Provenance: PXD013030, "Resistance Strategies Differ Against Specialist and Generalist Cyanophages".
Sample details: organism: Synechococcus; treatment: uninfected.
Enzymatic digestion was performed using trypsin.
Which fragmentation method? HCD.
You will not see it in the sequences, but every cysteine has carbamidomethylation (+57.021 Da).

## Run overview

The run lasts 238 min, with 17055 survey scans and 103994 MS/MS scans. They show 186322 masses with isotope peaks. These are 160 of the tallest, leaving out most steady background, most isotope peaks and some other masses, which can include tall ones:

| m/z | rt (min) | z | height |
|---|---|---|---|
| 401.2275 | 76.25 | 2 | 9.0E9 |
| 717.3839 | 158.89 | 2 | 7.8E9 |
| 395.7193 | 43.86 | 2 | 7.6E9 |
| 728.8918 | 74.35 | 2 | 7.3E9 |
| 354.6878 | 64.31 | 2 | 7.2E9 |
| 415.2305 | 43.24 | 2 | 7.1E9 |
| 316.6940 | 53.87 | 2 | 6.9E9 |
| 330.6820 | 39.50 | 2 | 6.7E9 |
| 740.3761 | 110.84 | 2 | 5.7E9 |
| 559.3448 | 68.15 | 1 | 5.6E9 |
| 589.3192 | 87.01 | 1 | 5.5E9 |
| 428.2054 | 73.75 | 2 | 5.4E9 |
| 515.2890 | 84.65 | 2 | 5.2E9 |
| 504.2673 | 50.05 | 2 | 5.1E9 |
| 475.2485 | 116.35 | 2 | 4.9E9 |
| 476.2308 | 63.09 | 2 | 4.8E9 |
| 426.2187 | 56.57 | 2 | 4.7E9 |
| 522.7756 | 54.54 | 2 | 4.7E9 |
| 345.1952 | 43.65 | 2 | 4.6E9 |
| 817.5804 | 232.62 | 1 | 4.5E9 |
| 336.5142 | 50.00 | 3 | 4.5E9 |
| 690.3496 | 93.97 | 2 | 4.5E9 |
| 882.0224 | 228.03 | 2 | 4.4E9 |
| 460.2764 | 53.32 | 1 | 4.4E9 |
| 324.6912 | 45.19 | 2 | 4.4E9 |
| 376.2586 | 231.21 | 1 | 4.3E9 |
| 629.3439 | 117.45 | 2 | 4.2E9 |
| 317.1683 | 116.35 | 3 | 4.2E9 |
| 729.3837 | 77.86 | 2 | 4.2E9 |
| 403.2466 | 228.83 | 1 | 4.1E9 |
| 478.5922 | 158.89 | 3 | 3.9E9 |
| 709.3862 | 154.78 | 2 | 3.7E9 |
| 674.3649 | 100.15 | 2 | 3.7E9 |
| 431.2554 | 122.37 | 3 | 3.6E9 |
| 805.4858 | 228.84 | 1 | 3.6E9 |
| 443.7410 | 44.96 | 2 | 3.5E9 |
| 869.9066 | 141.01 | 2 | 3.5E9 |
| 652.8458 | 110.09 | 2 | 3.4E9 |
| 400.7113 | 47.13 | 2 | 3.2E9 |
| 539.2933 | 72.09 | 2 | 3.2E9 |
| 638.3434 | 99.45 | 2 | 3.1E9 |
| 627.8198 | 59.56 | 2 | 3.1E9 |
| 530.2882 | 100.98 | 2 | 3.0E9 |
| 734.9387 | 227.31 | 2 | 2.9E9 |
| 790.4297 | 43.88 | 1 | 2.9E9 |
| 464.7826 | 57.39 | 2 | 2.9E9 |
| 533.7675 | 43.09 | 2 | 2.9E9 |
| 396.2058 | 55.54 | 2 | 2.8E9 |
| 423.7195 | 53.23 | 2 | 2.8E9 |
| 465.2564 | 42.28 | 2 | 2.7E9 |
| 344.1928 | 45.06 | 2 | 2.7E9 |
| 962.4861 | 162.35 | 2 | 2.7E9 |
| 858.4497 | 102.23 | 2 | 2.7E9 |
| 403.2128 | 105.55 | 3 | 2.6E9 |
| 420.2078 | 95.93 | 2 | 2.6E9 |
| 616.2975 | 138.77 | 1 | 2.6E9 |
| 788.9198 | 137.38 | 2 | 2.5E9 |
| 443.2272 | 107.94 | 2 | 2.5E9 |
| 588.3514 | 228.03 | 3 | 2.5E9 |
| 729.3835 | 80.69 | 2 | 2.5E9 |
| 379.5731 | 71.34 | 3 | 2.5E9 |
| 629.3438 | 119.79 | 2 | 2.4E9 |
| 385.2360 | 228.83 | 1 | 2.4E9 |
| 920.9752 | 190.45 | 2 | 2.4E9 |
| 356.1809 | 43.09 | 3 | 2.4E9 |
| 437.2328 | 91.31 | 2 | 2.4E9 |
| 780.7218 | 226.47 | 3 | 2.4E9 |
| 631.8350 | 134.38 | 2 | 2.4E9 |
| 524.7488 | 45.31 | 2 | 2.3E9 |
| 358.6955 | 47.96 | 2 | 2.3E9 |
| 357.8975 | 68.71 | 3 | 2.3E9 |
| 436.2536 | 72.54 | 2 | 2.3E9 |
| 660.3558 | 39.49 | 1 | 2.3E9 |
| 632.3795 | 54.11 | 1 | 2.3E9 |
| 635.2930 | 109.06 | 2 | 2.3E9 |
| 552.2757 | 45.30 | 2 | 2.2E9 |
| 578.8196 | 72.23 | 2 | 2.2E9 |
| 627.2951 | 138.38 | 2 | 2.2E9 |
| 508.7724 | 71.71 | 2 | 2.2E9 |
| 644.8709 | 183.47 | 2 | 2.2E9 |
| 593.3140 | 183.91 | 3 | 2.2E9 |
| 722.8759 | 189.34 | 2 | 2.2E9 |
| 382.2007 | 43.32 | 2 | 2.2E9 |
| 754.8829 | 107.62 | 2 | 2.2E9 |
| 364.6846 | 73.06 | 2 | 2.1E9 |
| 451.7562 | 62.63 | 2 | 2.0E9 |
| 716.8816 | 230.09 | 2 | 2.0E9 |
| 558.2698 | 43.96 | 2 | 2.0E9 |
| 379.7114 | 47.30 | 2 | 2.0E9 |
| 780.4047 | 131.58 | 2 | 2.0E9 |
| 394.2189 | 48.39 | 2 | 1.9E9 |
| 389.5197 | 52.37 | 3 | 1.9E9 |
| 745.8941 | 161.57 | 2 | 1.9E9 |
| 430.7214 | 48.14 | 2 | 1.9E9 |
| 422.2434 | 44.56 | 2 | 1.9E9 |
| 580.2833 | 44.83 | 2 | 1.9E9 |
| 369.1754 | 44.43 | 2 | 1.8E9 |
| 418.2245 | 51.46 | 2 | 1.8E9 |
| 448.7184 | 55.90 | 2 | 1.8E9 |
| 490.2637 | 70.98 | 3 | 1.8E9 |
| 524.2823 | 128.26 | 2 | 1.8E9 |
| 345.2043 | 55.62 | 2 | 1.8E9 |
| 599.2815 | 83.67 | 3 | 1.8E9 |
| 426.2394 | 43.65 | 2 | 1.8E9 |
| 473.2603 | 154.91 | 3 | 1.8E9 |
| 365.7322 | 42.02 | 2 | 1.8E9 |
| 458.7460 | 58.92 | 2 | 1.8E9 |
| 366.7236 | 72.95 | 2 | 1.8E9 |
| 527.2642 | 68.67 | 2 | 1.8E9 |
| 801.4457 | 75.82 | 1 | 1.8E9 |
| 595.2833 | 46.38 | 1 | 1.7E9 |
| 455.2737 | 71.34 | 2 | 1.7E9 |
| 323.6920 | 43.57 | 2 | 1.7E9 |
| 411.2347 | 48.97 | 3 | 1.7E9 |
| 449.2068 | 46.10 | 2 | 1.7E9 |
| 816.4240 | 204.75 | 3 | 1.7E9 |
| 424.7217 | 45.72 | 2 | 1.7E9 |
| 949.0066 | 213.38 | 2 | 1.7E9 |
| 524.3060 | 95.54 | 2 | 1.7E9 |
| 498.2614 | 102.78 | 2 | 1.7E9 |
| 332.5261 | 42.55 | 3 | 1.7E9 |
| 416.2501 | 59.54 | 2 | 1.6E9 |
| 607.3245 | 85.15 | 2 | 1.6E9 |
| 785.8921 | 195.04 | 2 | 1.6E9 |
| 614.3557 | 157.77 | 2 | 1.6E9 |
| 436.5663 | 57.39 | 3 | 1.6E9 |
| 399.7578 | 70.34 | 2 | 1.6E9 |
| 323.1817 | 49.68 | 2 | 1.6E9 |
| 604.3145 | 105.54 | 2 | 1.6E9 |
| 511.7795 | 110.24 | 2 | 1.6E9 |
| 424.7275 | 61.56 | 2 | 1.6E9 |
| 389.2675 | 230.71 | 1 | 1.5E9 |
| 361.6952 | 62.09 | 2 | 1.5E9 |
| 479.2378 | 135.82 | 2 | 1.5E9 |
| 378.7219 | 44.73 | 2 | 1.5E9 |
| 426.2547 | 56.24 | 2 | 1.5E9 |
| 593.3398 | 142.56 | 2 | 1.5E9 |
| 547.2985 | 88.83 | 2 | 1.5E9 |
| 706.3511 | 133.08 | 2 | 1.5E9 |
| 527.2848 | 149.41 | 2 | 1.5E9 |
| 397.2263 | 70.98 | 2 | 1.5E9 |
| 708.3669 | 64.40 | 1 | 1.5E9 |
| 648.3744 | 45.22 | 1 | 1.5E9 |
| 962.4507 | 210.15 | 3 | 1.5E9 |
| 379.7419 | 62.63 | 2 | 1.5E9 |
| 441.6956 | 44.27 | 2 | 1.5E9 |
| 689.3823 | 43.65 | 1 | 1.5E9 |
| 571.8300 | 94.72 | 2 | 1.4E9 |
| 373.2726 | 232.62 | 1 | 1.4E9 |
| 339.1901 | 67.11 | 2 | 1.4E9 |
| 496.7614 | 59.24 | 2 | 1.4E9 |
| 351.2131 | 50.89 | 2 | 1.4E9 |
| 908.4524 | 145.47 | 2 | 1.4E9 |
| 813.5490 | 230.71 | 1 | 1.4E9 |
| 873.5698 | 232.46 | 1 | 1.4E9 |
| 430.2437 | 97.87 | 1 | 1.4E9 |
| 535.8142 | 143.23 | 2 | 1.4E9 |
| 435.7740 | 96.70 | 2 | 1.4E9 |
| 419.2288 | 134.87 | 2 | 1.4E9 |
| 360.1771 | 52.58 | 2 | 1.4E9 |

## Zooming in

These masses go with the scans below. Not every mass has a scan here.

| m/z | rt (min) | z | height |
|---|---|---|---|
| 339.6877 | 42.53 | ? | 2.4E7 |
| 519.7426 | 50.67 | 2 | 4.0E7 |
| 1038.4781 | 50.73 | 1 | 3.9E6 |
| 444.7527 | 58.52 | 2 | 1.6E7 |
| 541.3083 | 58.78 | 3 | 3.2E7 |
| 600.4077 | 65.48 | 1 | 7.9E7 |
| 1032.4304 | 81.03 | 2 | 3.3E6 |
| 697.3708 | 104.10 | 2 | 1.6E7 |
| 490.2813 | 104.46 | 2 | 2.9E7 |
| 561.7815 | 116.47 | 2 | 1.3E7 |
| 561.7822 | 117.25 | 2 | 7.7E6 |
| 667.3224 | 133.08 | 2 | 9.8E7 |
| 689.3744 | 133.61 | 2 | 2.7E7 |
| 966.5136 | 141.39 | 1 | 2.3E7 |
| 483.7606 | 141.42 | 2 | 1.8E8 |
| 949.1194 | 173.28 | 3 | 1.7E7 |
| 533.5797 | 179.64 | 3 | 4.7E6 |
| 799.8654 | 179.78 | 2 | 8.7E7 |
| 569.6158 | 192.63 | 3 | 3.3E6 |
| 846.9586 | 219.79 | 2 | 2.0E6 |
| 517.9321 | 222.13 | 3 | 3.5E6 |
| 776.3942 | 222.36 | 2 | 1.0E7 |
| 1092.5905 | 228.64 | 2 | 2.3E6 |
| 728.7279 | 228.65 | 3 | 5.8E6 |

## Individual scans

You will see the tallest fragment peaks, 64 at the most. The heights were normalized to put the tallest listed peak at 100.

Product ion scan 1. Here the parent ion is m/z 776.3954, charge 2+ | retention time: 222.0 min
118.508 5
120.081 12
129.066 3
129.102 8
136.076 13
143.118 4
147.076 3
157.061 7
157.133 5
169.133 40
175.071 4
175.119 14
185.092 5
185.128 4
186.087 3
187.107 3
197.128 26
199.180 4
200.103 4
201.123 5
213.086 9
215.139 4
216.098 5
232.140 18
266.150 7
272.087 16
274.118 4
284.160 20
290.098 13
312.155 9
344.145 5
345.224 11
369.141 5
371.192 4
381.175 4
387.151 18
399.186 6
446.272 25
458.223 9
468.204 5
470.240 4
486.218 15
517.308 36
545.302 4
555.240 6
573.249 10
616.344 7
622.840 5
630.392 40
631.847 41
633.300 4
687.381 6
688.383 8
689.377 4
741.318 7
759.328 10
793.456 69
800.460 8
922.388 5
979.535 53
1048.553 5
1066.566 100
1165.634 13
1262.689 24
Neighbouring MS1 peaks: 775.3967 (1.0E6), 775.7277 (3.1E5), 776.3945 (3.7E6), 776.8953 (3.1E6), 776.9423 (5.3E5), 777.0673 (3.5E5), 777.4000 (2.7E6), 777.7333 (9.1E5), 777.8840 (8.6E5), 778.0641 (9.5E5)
Peptide: SSDPVSWYLATIGR
Probability: 99%
Annotation: 136.076 = immonium Y; 147.076 = a2+; 157.061 = b2-H2O+; 157.133 = internal LA-CO; 169.133 = internal PV-CO; 175.071 = b2+; 175.119 = y1+; 185.092 = internal DP-CO; 185.128 = internal LA; 187.107 = internal VS; 197.128 = internal PV; 213.086 = internal DP; 215.139 = internal TI; 232.140 = y2+; 266.150 = internal PVS-H2O; 272.087 = b3-H2O+; 274.118 = internal SW; 284.160 = internal PVS; 290.098 = b3+; 312.155 = internal DPV; 345.224 = y3+; 369.141 = b4-H2O+; 387.151 = b4+; 399.186 = internal SDPV; 446.272 = y4+; 458.223 = a5+; 468.204 = b5-H2O+; 470.240 = internal PVSW; 486.218 = b5+; 517.308 = y5+; 555.240 = b6-H2O+; 573.249 = b6+; 622.840 = y11-H2O++; 630.392 = y6+; 631.847 = y11++; 633.300 = internal PVSWY; 741.318 = b7-H2O+; 759.328 = b7+; 793.456 = y7+; 922.388 = b8+; 979.535 = y8+; 1048.553 = y9-H2O+; 1066.566 = y9+; 1165.634 = y10+; 1262.689 = y11+

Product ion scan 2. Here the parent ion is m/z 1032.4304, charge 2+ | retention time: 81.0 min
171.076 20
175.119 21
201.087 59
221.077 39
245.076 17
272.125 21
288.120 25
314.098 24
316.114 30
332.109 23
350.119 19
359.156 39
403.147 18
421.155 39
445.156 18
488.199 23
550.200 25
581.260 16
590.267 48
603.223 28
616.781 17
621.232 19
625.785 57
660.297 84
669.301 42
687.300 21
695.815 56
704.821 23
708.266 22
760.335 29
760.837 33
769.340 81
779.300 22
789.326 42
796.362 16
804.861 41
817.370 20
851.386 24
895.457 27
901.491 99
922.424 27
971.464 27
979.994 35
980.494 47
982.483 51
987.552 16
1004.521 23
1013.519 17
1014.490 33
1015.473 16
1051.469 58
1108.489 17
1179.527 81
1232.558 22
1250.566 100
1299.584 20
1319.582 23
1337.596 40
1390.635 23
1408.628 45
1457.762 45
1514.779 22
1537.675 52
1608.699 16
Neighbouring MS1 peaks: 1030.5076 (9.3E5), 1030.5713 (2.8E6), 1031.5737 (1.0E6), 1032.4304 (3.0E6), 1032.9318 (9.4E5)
Peptide: none found

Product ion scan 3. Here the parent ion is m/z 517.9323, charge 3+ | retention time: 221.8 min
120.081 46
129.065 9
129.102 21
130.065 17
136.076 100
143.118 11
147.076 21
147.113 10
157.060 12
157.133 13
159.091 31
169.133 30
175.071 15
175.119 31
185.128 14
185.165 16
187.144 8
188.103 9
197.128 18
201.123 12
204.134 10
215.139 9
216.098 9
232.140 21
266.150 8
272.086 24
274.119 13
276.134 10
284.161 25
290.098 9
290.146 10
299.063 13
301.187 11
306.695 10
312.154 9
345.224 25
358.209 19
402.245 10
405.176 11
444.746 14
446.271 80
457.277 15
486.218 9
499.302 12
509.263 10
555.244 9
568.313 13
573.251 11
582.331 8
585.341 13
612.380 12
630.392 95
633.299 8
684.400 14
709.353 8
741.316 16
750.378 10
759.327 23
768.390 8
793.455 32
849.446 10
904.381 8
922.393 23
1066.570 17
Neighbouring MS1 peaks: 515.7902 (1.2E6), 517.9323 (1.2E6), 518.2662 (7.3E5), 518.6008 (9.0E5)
Same neutral mass as scan 1, at another charge and at about the same time. Recurring here: that scan's b8+, y1+, y2+, y3+, y4+, y6+, y7+ and y9+.
Peptide: SSDPVSWYLATIGR
Probability: 99%
Annotation: 136.076 = immonium Y; 147.076 = a2+; 157.060 = b2-H2O+; 157.133 = internal LA-CO; 159.091 = immonium W; 169.133 = internal PV-CO; 175.071 = b2+; 175.119 = y1+; 185.128 = internal LA; 187.144 = internal TI-CO; 197.128 = internal PV; 215.139 = internal TI; 232.140 = y2+; 266.150 = internal PVS-H2O; 272.086 = b3-H2O+; 274.119 = internal SW; 284.161 = internal PVS; 290.098 = b3+; 306.695 = y6-H2O++; 312.154 = internal DPV; 345.224 = y3+; 446.271 = y4+; 486.218 = b5+; 499.302 = y5-H2O+; 555.244 = b6-H2O+; 573.251 = b6+; 612.380 = y6-H2O+; 630.392 = y6+; 633.299 = internal PVSWY; 741.316 = b7-H2O+; 759.327 = b7+; 793.455 = y7+; 904.381 = b8-H2O+; 922.393 = b8+; 1066.570 = y9+

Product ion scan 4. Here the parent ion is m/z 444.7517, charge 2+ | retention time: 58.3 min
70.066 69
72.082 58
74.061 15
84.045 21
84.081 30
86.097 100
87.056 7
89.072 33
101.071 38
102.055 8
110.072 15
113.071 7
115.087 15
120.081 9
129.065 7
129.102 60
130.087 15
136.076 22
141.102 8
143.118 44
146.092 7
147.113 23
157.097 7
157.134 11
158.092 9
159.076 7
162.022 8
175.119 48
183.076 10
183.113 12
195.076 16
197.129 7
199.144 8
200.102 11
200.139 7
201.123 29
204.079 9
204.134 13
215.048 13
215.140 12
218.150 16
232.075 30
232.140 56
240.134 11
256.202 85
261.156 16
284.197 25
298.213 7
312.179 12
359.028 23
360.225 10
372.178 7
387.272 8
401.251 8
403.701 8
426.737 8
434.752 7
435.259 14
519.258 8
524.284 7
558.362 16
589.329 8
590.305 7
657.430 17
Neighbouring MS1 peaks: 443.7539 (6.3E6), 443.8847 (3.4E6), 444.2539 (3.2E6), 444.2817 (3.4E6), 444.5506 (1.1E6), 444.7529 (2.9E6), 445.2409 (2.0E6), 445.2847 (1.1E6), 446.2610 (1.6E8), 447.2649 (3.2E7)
Peptide: ACVVVVNK
Probability: 99%
Annotation: 72.082 = immonium V; 84.081 = immonium K-NH3; 87.056 = immonium N; 129.102 = y1-H2O+; 130.087 = y1-NH3+; 147.113 = y1+; 204.079 = a2+; 232.075 = b2+; 261.156 = y2+; 360.225 = y3+; 558.362 = y5+; 657.430 = y6+

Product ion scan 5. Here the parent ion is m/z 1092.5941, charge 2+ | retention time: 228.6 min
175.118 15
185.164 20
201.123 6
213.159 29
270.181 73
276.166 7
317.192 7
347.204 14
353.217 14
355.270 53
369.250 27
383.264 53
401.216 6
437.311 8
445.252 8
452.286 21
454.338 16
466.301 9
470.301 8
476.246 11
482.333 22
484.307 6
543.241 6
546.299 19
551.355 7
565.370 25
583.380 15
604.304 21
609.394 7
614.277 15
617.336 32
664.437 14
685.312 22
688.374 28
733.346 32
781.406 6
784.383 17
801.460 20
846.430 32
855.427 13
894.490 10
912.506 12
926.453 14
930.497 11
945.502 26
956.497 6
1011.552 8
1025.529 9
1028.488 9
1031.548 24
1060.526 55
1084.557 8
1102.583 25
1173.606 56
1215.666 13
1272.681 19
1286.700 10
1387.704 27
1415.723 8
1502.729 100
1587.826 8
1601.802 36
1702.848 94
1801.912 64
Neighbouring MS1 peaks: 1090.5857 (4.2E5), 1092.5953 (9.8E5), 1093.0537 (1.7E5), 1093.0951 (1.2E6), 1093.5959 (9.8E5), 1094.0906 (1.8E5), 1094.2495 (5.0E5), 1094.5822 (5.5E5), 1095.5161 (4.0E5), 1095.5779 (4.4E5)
Peptide: LVGIVTVDDVIDVIEQEATR
Probability: 99%
Annotation: 175.118 = y1+; 185.164 = a2+; 201.123 = internal VT; 213.159 = b2+; 270.181 = b3+; 276.166 = y2+; 347.204 = y3+; 355.270 = a4+; 369.250 = internal VGIV; 383.264 = b4+; 454.338 = a5+; 476.246 = y4+; 482.333 = b5+; 565.370 = b6-H2O+; 583.380 = b6+; 604.304 = y5+; 664.437 = b7-H2O+; 733.346 = y6+; 846.430 = y7+; 894.490 = b9-H2O+; 912.506 = b9+; 945.502 = y8+; 1060.526 = y9+; 1173.606 = y10+; 1272.681 = y11+; 1387.704 = y12+; 1502.729 = y13+; 1601.802 = y14+; 1702.848 = y15+; 1801.912 = y16+

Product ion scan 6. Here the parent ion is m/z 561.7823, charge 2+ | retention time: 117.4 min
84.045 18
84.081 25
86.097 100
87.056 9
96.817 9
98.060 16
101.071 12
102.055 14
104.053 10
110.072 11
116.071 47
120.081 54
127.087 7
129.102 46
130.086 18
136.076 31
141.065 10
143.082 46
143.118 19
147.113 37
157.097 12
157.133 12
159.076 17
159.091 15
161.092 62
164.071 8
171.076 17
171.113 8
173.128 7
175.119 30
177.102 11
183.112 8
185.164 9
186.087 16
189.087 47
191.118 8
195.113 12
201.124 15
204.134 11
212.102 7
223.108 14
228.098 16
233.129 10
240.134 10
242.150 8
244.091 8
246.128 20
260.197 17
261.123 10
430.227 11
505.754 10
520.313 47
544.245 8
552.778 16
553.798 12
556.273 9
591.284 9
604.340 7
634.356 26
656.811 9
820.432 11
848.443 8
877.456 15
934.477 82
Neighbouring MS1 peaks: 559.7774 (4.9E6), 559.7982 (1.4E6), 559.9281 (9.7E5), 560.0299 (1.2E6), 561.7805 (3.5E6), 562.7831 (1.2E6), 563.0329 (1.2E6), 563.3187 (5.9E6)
Peptide: STGGWNPYLK
Probability: 99%
Annotation: 84.081 = immonium K-NH3; 86.097 = immonium L/I; 87.056 = immonium N; 129.102 = y1-H2O+; 130.086 = y1-NH3+; 136.076 = immonium Y; 141.065 = internal TG-H2O; 147.113 = y1+; 159.076 = internal TG; 159.091 = immonium W; 161.092 = a2+; 171.076 = b2-H2O+; 189.087 = b2+; 212.102 = internal NP; 228.098 = b3-H2O+; 233.129 = internal PY-CO; 260.197 = y2+; 261.123 = internal PY; 520.313 = y4+; 552.778 = prec-H2O++; 634.356 = y5+; 820.432 = y6+; 877.456 = y7+; 934.477 = y8+

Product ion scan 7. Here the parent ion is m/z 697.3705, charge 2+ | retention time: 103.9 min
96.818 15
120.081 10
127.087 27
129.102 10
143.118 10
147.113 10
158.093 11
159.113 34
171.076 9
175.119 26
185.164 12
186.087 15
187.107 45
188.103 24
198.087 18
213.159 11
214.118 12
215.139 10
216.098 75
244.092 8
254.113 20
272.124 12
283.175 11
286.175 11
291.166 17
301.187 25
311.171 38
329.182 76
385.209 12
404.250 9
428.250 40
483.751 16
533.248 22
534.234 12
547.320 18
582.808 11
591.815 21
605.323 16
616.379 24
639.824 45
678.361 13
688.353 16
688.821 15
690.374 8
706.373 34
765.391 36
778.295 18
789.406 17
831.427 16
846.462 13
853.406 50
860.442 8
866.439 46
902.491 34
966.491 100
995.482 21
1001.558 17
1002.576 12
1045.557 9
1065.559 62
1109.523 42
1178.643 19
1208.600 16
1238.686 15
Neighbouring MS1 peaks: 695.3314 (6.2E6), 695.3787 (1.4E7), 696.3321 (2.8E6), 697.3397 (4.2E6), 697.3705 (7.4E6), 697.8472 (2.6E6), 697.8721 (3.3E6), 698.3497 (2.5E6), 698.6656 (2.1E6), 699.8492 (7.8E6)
Peptide: NTLVIM(ox)TSNIGSK
Probability: 99%
Annotation: 129.102 = y1-H2O+; 147.113 = y1+; 185.164 = internal LV-CO; 188.103 = a2+; 198.087 = b2-H2O+; 213.159 = internal LV; 215.139 = internal TL; 216.098 = b2+; 291.166 = y3+; 301.187 = a3+; 311.171 = b3-H2O+; 329.182 = b3+; 404.250 = y4+; 428.250 = b4+; 483.751 = y9++; 605.323 = y6+; 706.373 = y7+; 789.406 = y8-CH4SO+; 853.406 = y8+; 902.491 = y9-CH4SO+; 966.491 = y9+; 1001.558 = y10-CH4SO+; 1065.559 = y10+; 1178.643 = y11+
Probable second peptide in the scan: DRFDEDGALISR/2 at m/z 697.34, with 175.119 = y1+; 534.234 = b4+; 616.379 = y6+; 778.295 = b6+; 860.442 = y8+

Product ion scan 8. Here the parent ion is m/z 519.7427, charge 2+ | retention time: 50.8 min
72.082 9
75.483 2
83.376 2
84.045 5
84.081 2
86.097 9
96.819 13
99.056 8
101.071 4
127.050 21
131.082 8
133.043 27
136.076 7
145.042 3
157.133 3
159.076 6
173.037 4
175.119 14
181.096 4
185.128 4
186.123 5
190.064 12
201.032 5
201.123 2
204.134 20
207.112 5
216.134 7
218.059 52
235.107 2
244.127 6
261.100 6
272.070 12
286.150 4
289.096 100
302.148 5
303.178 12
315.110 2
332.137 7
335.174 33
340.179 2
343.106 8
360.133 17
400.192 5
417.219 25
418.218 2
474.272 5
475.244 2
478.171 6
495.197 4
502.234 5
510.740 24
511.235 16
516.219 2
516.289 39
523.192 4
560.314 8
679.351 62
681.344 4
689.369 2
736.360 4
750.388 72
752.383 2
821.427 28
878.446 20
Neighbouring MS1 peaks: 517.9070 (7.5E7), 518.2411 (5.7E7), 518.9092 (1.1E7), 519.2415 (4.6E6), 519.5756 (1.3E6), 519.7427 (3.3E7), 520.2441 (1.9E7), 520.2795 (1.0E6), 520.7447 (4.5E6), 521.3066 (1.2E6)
Peptide: CGAAYVNQR
Probability: 99%
Annotation: 72.082 = immonium V; 84.045 = immonium Q-NH3; 101.071 = immonium Q; 133.043 = a1+; 136.076 = immonium Y; 175.119 = y1+; 190.064 = a2+; 207.112 = internal AY-CO; 218.059 = b2+; 235.107 = internal AY; 261.100 = a3+; 286.150 = y2-NH3+; 289.096 = b3+; 303.178 = y2+; 332.137 = a4+; 340.179 = y5++; 360.133 = b4+; 400.192 = y3-NH3+; 417.219 = y3+; 510.740 = prec-H2O++; 516.289 = y4+; 523.192 = b5+; 679.351 = y5+; 750.388 = y6+; 821.427 = y7+; 878.446 = y8+

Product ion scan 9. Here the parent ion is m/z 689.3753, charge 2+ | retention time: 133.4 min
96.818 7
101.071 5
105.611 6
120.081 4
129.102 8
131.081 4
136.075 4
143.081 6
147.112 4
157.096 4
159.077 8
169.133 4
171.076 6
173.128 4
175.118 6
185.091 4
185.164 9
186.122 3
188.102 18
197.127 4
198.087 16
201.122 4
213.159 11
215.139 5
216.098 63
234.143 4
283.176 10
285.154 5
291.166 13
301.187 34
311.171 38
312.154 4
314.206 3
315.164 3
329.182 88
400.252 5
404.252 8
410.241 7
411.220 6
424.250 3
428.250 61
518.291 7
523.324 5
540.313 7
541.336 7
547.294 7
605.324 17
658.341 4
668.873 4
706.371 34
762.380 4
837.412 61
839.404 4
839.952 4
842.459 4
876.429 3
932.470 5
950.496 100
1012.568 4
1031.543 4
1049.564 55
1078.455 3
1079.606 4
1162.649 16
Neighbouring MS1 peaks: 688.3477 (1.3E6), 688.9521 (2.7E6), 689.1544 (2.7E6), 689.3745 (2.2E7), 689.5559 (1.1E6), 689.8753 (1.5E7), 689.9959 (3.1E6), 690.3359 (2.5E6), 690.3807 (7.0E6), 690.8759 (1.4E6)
Against scan 7, the neutral mass is about 15.99 Da lighter. The peaks in common include scan 7's b2+, b3+, b4+, y1+, y3+, y4+, y6+ and y7+. Shifted by that mass: that scan's y8+ to 837.412, y9+ to 950.496, y10+ to 1049.564, y11+ to 1162.649.
Peptide: NTLVIMTSNIGSK
Probability: 99%
Annotation: 129.102 = y1-H2O+; 147.112 = y1+; 185.164 = internal LV-CO; 188.102 = a2+; 197.127 = internal TL-H2O; 198.087 = b2-H2O+; 213.159 = internal LV; 215.139 = internal TL; 216.098 = b2+; 234.143 = y2+; 285.154 = internal NIG; 291.166 = y3+; 301.187 = a3+; 311.171 = b3-H2O+; 312.154 = b3-NH3+; 314.206 = internal TLV; 315.164 = internal SNI; 329.182 = b3+; 400.252 = a4+; 404.252 = y4+; 410.241 = b4-H2O+; 411.220 = b4-NH3+; 428.250 = b4+; 518.291 = y5+; 523.324 = b5-H2O+; 541.336 = b5+; 605.324 = y6+; 706.371 = y7+; 837.412 = y8+; 950.496 = y9+; 1049.564 = y10+; 1162.649 = y11+

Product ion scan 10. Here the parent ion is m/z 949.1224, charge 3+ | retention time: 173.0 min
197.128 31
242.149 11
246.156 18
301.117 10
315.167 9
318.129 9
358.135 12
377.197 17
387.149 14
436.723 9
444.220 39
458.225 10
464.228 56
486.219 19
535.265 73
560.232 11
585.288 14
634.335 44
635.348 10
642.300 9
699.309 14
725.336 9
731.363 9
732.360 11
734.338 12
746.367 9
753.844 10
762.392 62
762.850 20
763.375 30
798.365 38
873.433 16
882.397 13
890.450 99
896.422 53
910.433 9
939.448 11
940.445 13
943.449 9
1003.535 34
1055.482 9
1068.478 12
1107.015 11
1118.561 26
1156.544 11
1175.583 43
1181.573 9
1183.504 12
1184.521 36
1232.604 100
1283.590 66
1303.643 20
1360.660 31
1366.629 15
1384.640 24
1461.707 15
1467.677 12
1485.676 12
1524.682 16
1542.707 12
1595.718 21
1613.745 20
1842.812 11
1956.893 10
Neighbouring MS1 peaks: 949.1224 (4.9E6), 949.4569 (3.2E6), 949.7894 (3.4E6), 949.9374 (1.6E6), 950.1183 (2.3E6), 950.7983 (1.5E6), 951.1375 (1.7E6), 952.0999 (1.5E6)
Peptide: AAEDVVFGHEEVTTGAGGDIQQVASMAR
Probability: 99%
Annotation: 242.149 = internal IQ; 246.156 = y2+; 377.197 = y3+; 387.149 = b4+; 436.723 = y8-H2O++; 458.225 = a5+; 464.228 = y4+; 486.219 = b5+; 535.265 = y5+; 585.288 = b6+; 634.335 = y6+; 642.300 = b12++; 731.363 = y15++; 732.360 = b7+; 734.338 = b14-H2O++; 762.392 = y7+; 762.850 = b15-H2O++; 798.365 = b16-H2O++; 890.450 = y8+; 943.449 = prec-NH3+++; 1003.535 = y9+; 1055.482 = b10+; 1118.561 = y10+; 1175.583 = y11+; 1184.521 = b11+; 1232.604 = y12+; 1283.590 = b12+; 1303.643 = y13+; 1360.660 = y14+; 1366.629 = b13-H2O+; 1384.640 = b13+; 1461.707 = y15+; 1467.677 = b14-H2O+; 1485.676 = b14+; 1542.707 = b15+; 1613.745 = b16+; 1842.812 = b19+

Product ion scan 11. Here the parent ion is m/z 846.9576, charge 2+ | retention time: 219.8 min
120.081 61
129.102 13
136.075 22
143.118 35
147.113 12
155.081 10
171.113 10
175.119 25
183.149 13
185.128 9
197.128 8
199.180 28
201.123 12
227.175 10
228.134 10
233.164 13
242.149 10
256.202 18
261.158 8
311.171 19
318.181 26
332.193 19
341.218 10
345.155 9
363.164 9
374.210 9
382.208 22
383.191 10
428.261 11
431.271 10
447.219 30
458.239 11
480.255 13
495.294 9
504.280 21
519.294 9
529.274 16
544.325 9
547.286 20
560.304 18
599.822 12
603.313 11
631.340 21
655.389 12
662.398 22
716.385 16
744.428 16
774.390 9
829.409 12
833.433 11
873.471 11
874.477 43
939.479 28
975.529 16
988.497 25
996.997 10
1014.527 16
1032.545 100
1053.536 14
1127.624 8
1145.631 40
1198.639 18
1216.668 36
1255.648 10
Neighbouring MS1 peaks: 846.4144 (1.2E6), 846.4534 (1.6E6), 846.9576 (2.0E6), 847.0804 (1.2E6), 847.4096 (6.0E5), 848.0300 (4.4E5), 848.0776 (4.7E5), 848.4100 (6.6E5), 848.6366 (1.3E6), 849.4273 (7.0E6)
Peptide: GAFSLAIGTPDGLFAVR picked at isotope +1
Probability: 99%
Annotation: 120.081 = immonium F; 175.119 = y1+; 242.149 = internal AIG; 318.181 = internal GLF; 345.155 = b4-H2O+; 363.164 = b4+; 383.191 = internal PDGL; 458.239 = b5-H2O+; 519.294 = a6+; 529.274 = b6-H2O+; 547.286 = b6+; 662.398 = y6+; 874.477 = y8+; 975.529 = y9+; 1014.527 = y10-H2O+; 1032.545 = y10+; 1127.624 = y11-H2O+; 1145.631 = y11+; 1216.668 = y12+

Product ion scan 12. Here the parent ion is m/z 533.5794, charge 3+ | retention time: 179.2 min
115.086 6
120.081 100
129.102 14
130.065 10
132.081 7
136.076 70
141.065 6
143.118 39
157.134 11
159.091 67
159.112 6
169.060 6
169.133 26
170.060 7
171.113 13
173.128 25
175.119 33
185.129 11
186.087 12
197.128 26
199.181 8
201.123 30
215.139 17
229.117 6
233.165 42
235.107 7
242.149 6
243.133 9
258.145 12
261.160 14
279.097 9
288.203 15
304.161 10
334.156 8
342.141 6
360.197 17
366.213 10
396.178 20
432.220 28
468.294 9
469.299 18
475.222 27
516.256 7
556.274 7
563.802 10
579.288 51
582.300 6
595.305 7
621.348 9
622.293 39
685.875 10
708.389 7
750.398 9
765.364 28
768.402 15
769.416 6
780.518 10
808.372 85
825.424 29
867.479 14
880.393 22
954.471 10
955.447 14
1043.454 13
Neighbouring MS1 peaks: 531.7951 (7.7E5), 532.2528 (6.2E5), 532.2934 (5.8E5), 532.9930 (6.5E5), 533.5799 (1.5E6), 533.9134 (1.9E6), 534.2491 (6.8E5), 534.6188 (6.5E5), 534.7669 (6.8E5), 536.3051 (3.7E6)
Peptide: ANSSPVYDWFQER
Probability: 99%
Annotation: 120.081 = immonium F; 136.076 = immonium Y; 159.091 = immonium W; 169.060 = b2-NH3+; 175.119 = y1+; 186.087 = b2+; 304.161 = y2+; 342.141 = b4-H2O+; 432.220 = y3+; 475.222 = internal PVYD; 556.274 = b6+; 579.288 = y4+; 765.364 = y5+; 880.393 = y6+; 1043.454 = y7+

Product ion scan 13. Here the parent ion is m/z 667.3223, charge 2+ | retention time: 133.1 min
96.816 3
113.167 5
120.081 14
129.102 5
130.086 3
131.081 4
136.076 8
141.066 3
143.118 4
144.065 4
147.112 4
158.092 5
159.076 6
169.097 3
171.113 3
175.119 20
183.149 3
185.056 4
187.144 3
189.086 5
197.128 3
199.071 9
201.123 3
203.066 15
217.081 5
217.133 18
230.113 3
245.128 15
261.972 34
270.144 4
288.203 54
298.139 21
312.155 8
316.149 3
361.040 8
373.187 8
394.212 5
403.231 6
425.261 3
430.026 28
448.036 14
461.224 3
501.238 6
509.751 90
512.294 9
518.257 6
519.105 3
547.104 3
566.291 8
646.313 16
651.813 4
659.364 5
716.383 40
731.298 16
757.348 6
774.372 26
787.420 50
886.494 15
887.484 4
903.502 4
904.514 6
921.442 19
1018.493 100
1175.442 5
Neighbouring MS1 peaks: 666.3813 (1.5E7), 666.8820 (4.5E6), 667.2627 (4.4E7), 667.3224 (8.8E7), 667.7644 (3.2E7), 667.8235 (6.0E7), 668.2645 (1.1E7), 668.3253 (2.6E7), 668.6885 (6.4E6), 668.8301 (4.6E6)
Peptide: DSLPFQQDDIR
Probability: 99%
Annotation: 120.081 = immonium F; 158.092 = y1-NH3+; 175.119 = y1+; 185.056 = b2-H2O+; 201.123 = internal SL; 203.066 = b2+; 217.133 = internal PF-CO; 245.128 = internal PF; 288.203 = y2+; 298.139 = b3-H2O+; 316.149 = b3+; 373.187 = internal PFQ; 403.231 = y3+; 461.224 = y7++; 509.751 = y8++; 518.257 = y4+; 566.291 = y9++; 646.313 = y5+; 731.298 = internal PFQQDD; 757.348 = y6-NH3+; 774.372 = y6+; 921.442 = y7+; 1018.493 = y8+

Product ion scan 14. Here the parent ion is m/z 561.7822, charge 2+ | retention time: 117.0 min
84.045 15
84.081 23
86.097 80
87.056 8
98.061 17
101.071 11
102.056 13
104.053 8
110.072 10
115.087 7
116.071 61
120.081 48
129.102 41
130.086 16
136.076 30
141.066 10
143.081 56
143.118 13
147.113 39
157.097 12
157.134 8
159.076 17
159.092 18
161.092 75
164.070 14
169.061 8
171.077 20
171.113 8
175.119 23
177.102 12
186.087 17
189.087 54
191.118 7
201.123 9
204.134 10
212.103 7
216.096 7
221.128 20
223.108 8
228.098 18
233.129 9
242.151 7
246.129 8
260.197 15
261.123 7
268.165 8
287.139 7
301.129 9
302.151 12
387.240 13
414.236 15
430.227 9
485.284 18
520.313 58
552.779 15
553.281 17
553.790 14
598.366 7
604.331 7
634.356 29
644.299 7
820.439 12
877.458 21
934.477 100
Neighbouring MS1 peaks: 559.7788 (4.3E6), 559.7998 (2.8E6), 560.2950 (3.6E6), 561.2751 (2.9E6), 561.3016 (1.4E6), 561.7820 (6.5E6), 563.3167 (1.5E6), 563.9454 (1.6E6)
Same precursor as scan 6 and at about the same time. Shared peaks include that scan's b2+, y1+, y2+, y4+, y5+, y6+, y7+ and y8+.
Peptide: STGGWNPYLK
Probability: 99%
Annotation: 84.081 = immonium K-NH3; 86.097 = immonium L/I; 87.056 = immonium N; 129.102 = y1-H2O+; 130.086 = y1-NH3+; 136.076 = immonium Y; 141.066 = internal TG-H2O; 147.113 = y1+; 159.076 = internal TG; 159.092 = immonium W; 161.092 = a2+; 171.077 = b2-H2O+; 189.087 = b2+; 212.103 = internal NP; 216.096 = internal TGG; 228.098 = b3-H2O+; 233.129 = internal PY-CO; 260.197 = y2+; 261.123 = internal PY; 301.129 = internal WN; 520.313 = y4+; 552.779 = prec-H2O++; 553.281 = prec-H2O++ isotope; 634.356 = y5+; 820.439 = y6+; 877.458 = y7+; 934.477 = y8+

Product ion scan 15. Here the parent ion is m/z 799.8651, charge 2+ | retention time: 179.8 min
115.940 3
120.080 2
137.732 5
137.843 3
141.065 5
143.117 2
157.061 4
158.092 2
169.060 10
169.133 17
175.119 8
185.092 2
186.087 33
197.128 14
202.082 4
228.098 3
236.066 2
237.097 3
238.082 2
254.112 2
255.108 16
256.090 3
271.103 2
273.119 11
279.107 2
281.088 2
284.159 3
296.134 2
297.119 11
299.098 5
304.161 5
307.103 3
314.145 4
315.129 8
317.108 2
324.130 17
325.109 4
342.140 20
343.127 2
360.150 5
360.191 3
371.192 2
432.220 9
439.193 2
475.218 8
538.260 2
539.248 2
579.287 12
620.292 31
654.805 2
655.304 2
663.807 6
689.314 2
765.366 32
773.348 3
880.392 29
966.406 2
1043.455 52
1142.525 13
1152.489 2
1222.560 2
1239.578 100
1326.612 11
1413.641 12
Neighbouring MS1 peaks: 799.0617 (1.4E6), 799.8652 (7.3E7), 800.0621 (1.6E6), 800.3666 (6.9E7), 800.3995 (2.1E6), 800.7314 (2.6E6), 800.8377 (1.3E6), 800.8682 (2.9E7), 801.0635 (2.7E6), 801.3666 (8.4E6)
The same neutral mass as scan 12, at another charge. Shared peaks include that scan's b2+, y1+, y2+, y3+, y4+, y5+, y6+ and y7+.
Peptide: ANSSPVYDWFQER
Probability: 99%
Annotation: 120.080 = immonium F; 158.092 = a2+; 169.060 = b2-NH3+; 169.133 = internal PV-CO; 175.119 = y1+; 185.092 = internal SP; 186.087 = b2+; 197.128 = internal PV; 202.082 = internal NS; 255.108 = b3-H2O+; 256.090 = b3-NH3+; 273.119 = b3+; 284.159 = internal SPV; 304.161 = y2+; 342.140 = b4-H2O+; 343.127 = b4-NH3+; 360.150 = b4+; 360.191 = internal PVY; 371.192 = internal SSPV; 432.220 = y3+; 439.193 = b5-H2O+; 475.218 = internal PVYD; 538.260 = b6-H2O+; 539.248 = b6-NH3+; 579.287 = y4+; 620.292 = y9++; 654.805 = y10-H2O++; 655.304 = y10-H2O++ isotope; 663.807 = y10++; 765.366 = y5+; 880.392 = y6+; 1043.455 = y7+; 1142.525 = y8+; 1222.560 = y9-NH3+; 1239.578 = y9+; 1326.612 = y10+; 1413.641 = y11+

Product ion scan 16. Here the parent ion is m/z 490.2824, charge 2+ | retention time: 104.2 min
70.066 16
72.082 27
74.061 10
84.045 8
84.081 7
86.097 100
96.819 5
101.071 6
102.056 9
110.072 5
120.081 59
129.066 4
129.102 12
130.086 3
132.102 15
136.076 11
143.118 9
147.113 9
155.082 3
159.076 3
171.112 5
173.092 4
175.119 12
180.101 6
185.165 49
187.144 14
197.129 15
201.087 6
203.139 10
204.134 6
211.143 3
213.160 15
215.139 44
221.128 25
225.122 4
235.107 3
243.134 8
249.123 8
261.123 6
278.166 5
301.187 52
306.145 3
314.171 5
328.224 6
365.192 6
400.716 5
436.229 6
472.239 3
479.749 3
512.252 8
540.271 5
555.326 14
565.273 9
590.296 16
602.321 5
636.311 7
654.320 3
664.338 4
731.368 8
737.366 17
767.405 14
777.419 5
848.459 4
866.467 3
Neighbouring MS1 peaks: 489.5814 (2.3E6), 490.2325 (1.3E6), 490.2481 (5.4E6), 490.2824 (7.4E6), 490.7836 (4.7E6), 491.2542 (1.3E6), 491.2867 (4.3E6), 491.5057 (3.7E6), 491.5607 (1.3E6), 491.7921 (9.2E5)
Peptide: LVINHAEAL
Probability: 99%
Annotation: 72.082 = immonium V; 84.045 = immonium E-H2O; 86.097 = immonium L/I; 102.056 = immonium E; 110.072 = immonium H; 132.102 = y1+; 185.165 = a2+; 203.139 = y2+; 213.160 = b2+; 314.171 = y3-H2O+; 365.192 = internal INH; 436.229 = internal INHA; 540.271 = y5+; 636.311 = y6-H2O+; 654.320 = y6+; 767.405 = y7+; 777.419 = b7+; 848.459 = b8+; 866.467 = y8+

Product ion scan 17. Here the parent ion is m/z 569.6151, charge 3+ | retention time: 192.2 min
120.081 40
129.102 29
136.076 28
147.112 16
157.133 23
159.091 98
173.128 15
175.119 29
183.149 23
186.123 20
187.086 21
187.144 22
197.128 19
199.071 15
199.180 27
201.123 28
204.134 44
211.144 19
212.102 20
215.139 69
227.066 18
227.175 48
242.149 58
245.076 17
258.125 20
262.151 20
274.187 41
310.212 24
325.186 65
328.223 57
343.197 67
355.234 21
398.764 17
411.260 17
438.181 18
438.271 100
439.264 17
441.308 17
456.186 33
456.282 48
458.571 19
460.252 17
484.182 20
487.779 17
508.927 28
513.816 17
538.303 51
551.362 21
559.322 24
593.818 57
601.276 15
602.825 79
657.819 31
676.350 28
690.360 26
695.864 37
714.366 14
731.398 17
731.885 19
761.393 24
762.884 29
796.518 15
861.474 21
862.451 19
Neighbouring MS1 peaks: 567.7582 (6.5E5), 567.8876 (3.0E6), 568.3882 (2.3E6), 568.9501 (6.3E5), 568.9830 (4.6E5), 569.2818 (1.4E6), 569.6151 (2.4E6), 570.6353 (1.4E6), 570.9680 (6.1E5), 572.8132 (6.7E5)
Peptide: DHTFTQLTAMVADVR picked at isotope +2
Probability: 60%
Runners-up: DHTFTQ(deam)LTAMVADVR picked at isotope +1 - 30%
The 1 Da shift has two readings: isotope or deamidation.
Annotation (best match): 120.081 = immonium F; 175.119 = y1+; 274.187 = y2+; 460.252 = y4+; 559.322 = y5+; 593.818 = y11-H2O++; 602.825 = y11++; 676.350 = y12++; 690.360 = y6+; 761.393 = y7+; 862.451 = y8+

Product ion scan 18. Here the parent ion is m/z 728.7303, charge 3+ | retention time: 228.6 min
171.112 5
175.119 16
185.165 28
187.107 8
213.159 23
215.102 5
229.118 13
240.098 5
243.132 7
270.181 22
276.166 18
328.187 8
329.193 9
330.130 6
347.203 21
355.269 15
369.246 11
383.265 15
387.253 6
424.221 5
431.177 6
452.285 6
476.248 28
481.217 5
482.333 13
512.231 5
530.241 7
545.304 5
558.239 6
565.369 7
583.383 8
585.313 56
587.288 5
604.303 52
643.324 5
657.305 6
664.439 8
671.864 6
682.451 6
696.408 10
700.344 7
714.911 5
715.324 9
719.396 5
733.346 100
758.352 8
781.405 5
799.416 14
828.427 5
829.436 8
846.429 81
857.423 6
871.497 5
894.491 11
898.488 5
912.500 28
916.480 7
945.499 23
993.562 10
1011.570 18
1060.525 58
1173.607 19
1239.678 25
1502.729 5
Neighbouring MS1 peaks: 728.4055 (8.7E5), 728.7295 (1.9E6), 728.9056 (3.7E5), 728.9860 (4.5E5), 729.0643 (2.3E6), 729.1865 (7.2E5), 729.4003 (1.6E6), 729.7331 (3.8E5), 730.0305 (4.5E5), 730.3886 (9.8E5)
The same neutral mass as scan 5, in a different charge state and at about the same time. Shared peaks include scan 5's y4+, y5+, y6+, y7+, y8+, y9+, y10+ and y13+.
Peptide: LVGIVTVDDVIDVIEQEATR
Probability: 99%
Annotation: 171.112 = internal GI; 175.119 = y1+; 185.165 = a2+; 187.107 = internal VD-CO; 213.159 = b2+; 215.102 = internal VD; 229.118 = internal ID; 243.132 = internal IE; 270.181 = b3+; 276.166 = y2+; 328.187 = internal DVI; 329.193 = y3-H2O+; 330.130 = internal VDD; 347.203 = y3+; 355.269 = a4+; 369.246 = internal VGIV; 383.265 = b4+; 431.177 = internal TVDD; 476.248 = y4+; 482.333 = b5+; 565.369 = b6-H2O+; 583.383 = b6+; 604.303 = y5+; 664.439 = b7-H2O+; 682.451 = b7+; 733.346 = y6+; 828.427 = y7-H2O+; 846.429 = y7+; 894.491 = b9-H2O+; 912.500 = b9+; 945.499 = y8+; 993.562 = b10-H2O+; 1011.570 = b10+; 1060.525 = y9+; 1173.607 = y10+; 1239.678 = b12+; 1502.729 = y13+

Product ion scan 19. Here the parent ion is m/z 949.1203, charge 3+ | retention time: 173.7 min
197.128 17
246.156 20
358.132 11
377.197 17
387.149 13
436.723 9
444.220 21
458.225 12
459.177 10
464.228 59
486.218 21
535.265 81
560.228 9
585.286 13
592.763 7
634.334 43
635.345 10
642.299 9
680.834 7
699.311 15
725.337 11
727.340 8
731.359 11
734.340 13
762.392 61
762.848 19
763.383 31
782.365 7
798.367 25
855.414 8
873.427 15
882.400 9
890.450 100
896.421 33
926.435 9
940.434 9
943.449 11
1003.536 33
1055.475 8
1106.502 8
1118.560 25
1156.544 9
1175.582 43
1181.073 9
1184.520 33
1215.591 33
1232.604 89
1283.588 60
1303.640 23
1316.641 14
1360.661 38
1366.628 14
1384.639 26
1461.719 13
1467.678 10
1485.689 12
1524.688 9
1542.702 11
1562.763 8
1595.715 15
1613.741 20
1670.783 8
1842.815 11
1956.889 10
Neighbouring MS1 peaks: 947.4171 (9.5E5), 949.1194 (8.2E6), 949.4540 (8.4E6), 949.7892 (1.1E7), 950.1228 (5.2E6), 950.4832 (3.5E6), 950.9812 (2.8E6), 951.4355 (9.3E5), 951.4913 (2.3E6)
The same precursor as scan 10. Shared peaks include that scan's y9+, y10+, y11+, y12+, y13+, y14+, y15+ and y15++.
Peptide: AAEDVVFGHEEVTTGAGGDIQQVASMAR
Probability: 99%
Annotation: 246.156 = y2+; 377.197 = y3+; 387.149 = b4+; 436.723 = y8-H2O++; 458.225 = a5+; 464.228 = y4+; 486.218 = b5+; 535.265 = y5+; 585.286 = b6+; 592.763 = b11++; 634.334 = y6+; 642.299 = b12++; 680.834 = y14++; 731.359 = y15++; 734.340 = b14-H2O++; 762.392 = y7+; 762.848 = b15-H2O++; 798.367 = b16-H2O++; 873.427 = y8-NH3+; 890.450 = y8+; 926.435 = b9+; 943.449 = prec-NH3+++; 1003.536 = y9+; 1055.475 = b10+; 1106.502 = b22++; 1118.560 = y10+; 1175.582 = y11+; 1184.520 = b11+; 1232.604 = y12+; 1283.588 = b12+; 1303.640 = y13+; 1360.661 = y14+; 1366.628 = b13-H2O+; 1384.639 = b13+; 1461.719 = y15+; 1467.678 = b14-H2O+; 1485.689 = b14+; 1524.688 = b15-H2O+; 1542.702 = b15+; 1562.763 = y16+; 1613.741 = b16+; 1842.815 = b19+

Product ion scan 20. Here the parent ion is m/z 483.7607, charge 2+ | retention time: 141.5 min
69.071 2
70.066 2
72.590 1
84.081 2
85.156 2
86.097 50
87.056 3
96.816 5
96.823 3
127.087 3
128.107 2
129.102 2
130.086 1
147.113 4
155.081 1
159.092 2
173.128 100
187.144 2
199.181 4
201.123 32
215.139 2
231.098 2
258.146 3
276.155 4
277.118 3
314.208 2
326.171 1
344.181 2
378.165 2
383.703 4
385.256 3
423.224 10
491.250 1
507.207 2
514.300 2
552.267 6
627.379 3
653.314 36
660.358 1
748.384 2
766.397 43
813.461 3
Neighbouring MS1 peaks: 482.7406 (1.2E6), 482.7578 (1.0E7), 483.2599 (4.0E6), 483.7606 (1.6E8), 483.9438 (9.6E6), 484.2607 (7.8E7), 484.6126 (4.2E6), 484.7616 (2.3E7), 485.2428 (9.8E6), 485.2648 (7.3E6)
Peptide: SLITEFEK
Probability: 99%
Annotation: 84.081 = immonium K-NH3; 86.097 = immonium L/I; 129.102 = y1-H2O+; 130.086 = y1-NH3+; 147.113 = y1+; 173.128 = a2+; 187.144 = internal IT-CO; 201.123 = b2+; 215.139 = internal IT; 231.098 = internal TE; 258.146 = y2-H2O+; 276.155 = y2+; 277.118 = internal EF; 314.208 = b3+; 326.171 = internal ITE-H2O; 344.181 = internal ITE; 378.165 = internal TEF; 383.703 = y6++; 423.224 = y3+; 491.250 = internal ITEF; 507.207 = internal TEFE; 552.267 = y4+; 653.314 = y5+; 748.384 = y6-H2O+; 766.397 = y6+

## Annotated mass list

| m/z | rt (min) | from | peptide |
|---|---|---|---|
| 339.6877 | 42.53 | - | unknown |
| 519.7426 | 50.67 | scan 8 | CGAAYVNQR |
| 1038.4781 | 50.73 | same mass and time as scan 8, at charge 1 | CGAAYVNQR |
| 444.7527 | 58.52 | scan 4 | ACVVVVNK |
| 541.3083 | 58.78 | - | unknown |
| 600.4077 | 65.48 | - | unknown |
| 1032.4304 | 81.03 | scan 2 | unknown |
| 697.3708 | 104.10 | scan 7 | NTLVIM(ox)TSNIGSK |
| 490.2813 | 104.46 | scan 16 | LVINHAEAL |
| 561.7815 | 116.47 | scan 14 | STGGWNPYLK |
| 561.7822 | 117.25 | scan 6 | STGGWNPYLK |
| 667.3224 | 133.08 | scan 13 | DSLPFQQDDIR |
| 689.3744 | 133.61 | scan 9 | NTLVIMTSNIGSK |
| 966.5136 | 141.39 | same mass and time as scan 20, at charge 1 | SLITEFEK |
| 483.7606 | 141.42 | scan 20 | SLITEFEK |
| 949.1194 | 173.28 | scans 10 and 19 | AAEDVVFGHEEVTTGAGGDIQQVASMAR |
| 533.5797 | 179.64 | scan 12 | ANSSPVYDWFQER |
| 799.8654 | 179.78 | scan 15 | ANSSPVYDWFQER |
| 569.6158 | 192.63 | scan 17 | DHTFTQLTAMVADVR picked at isotope +2 (uncertain) |
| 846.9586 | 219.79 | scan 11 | GAFSLAIGTPDGLFAVR picked at isotope +1 |
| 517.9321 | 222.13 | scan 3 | SSDPVSWYLATIGR |
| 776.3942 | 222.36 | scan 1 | SSDPVSWYLATIGR |
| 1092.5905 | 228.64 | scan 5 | LVGIVTVDDVIDVIEQEATR |
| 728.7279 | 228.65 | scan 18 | LVGIVTVDDVIDVIEQEATR |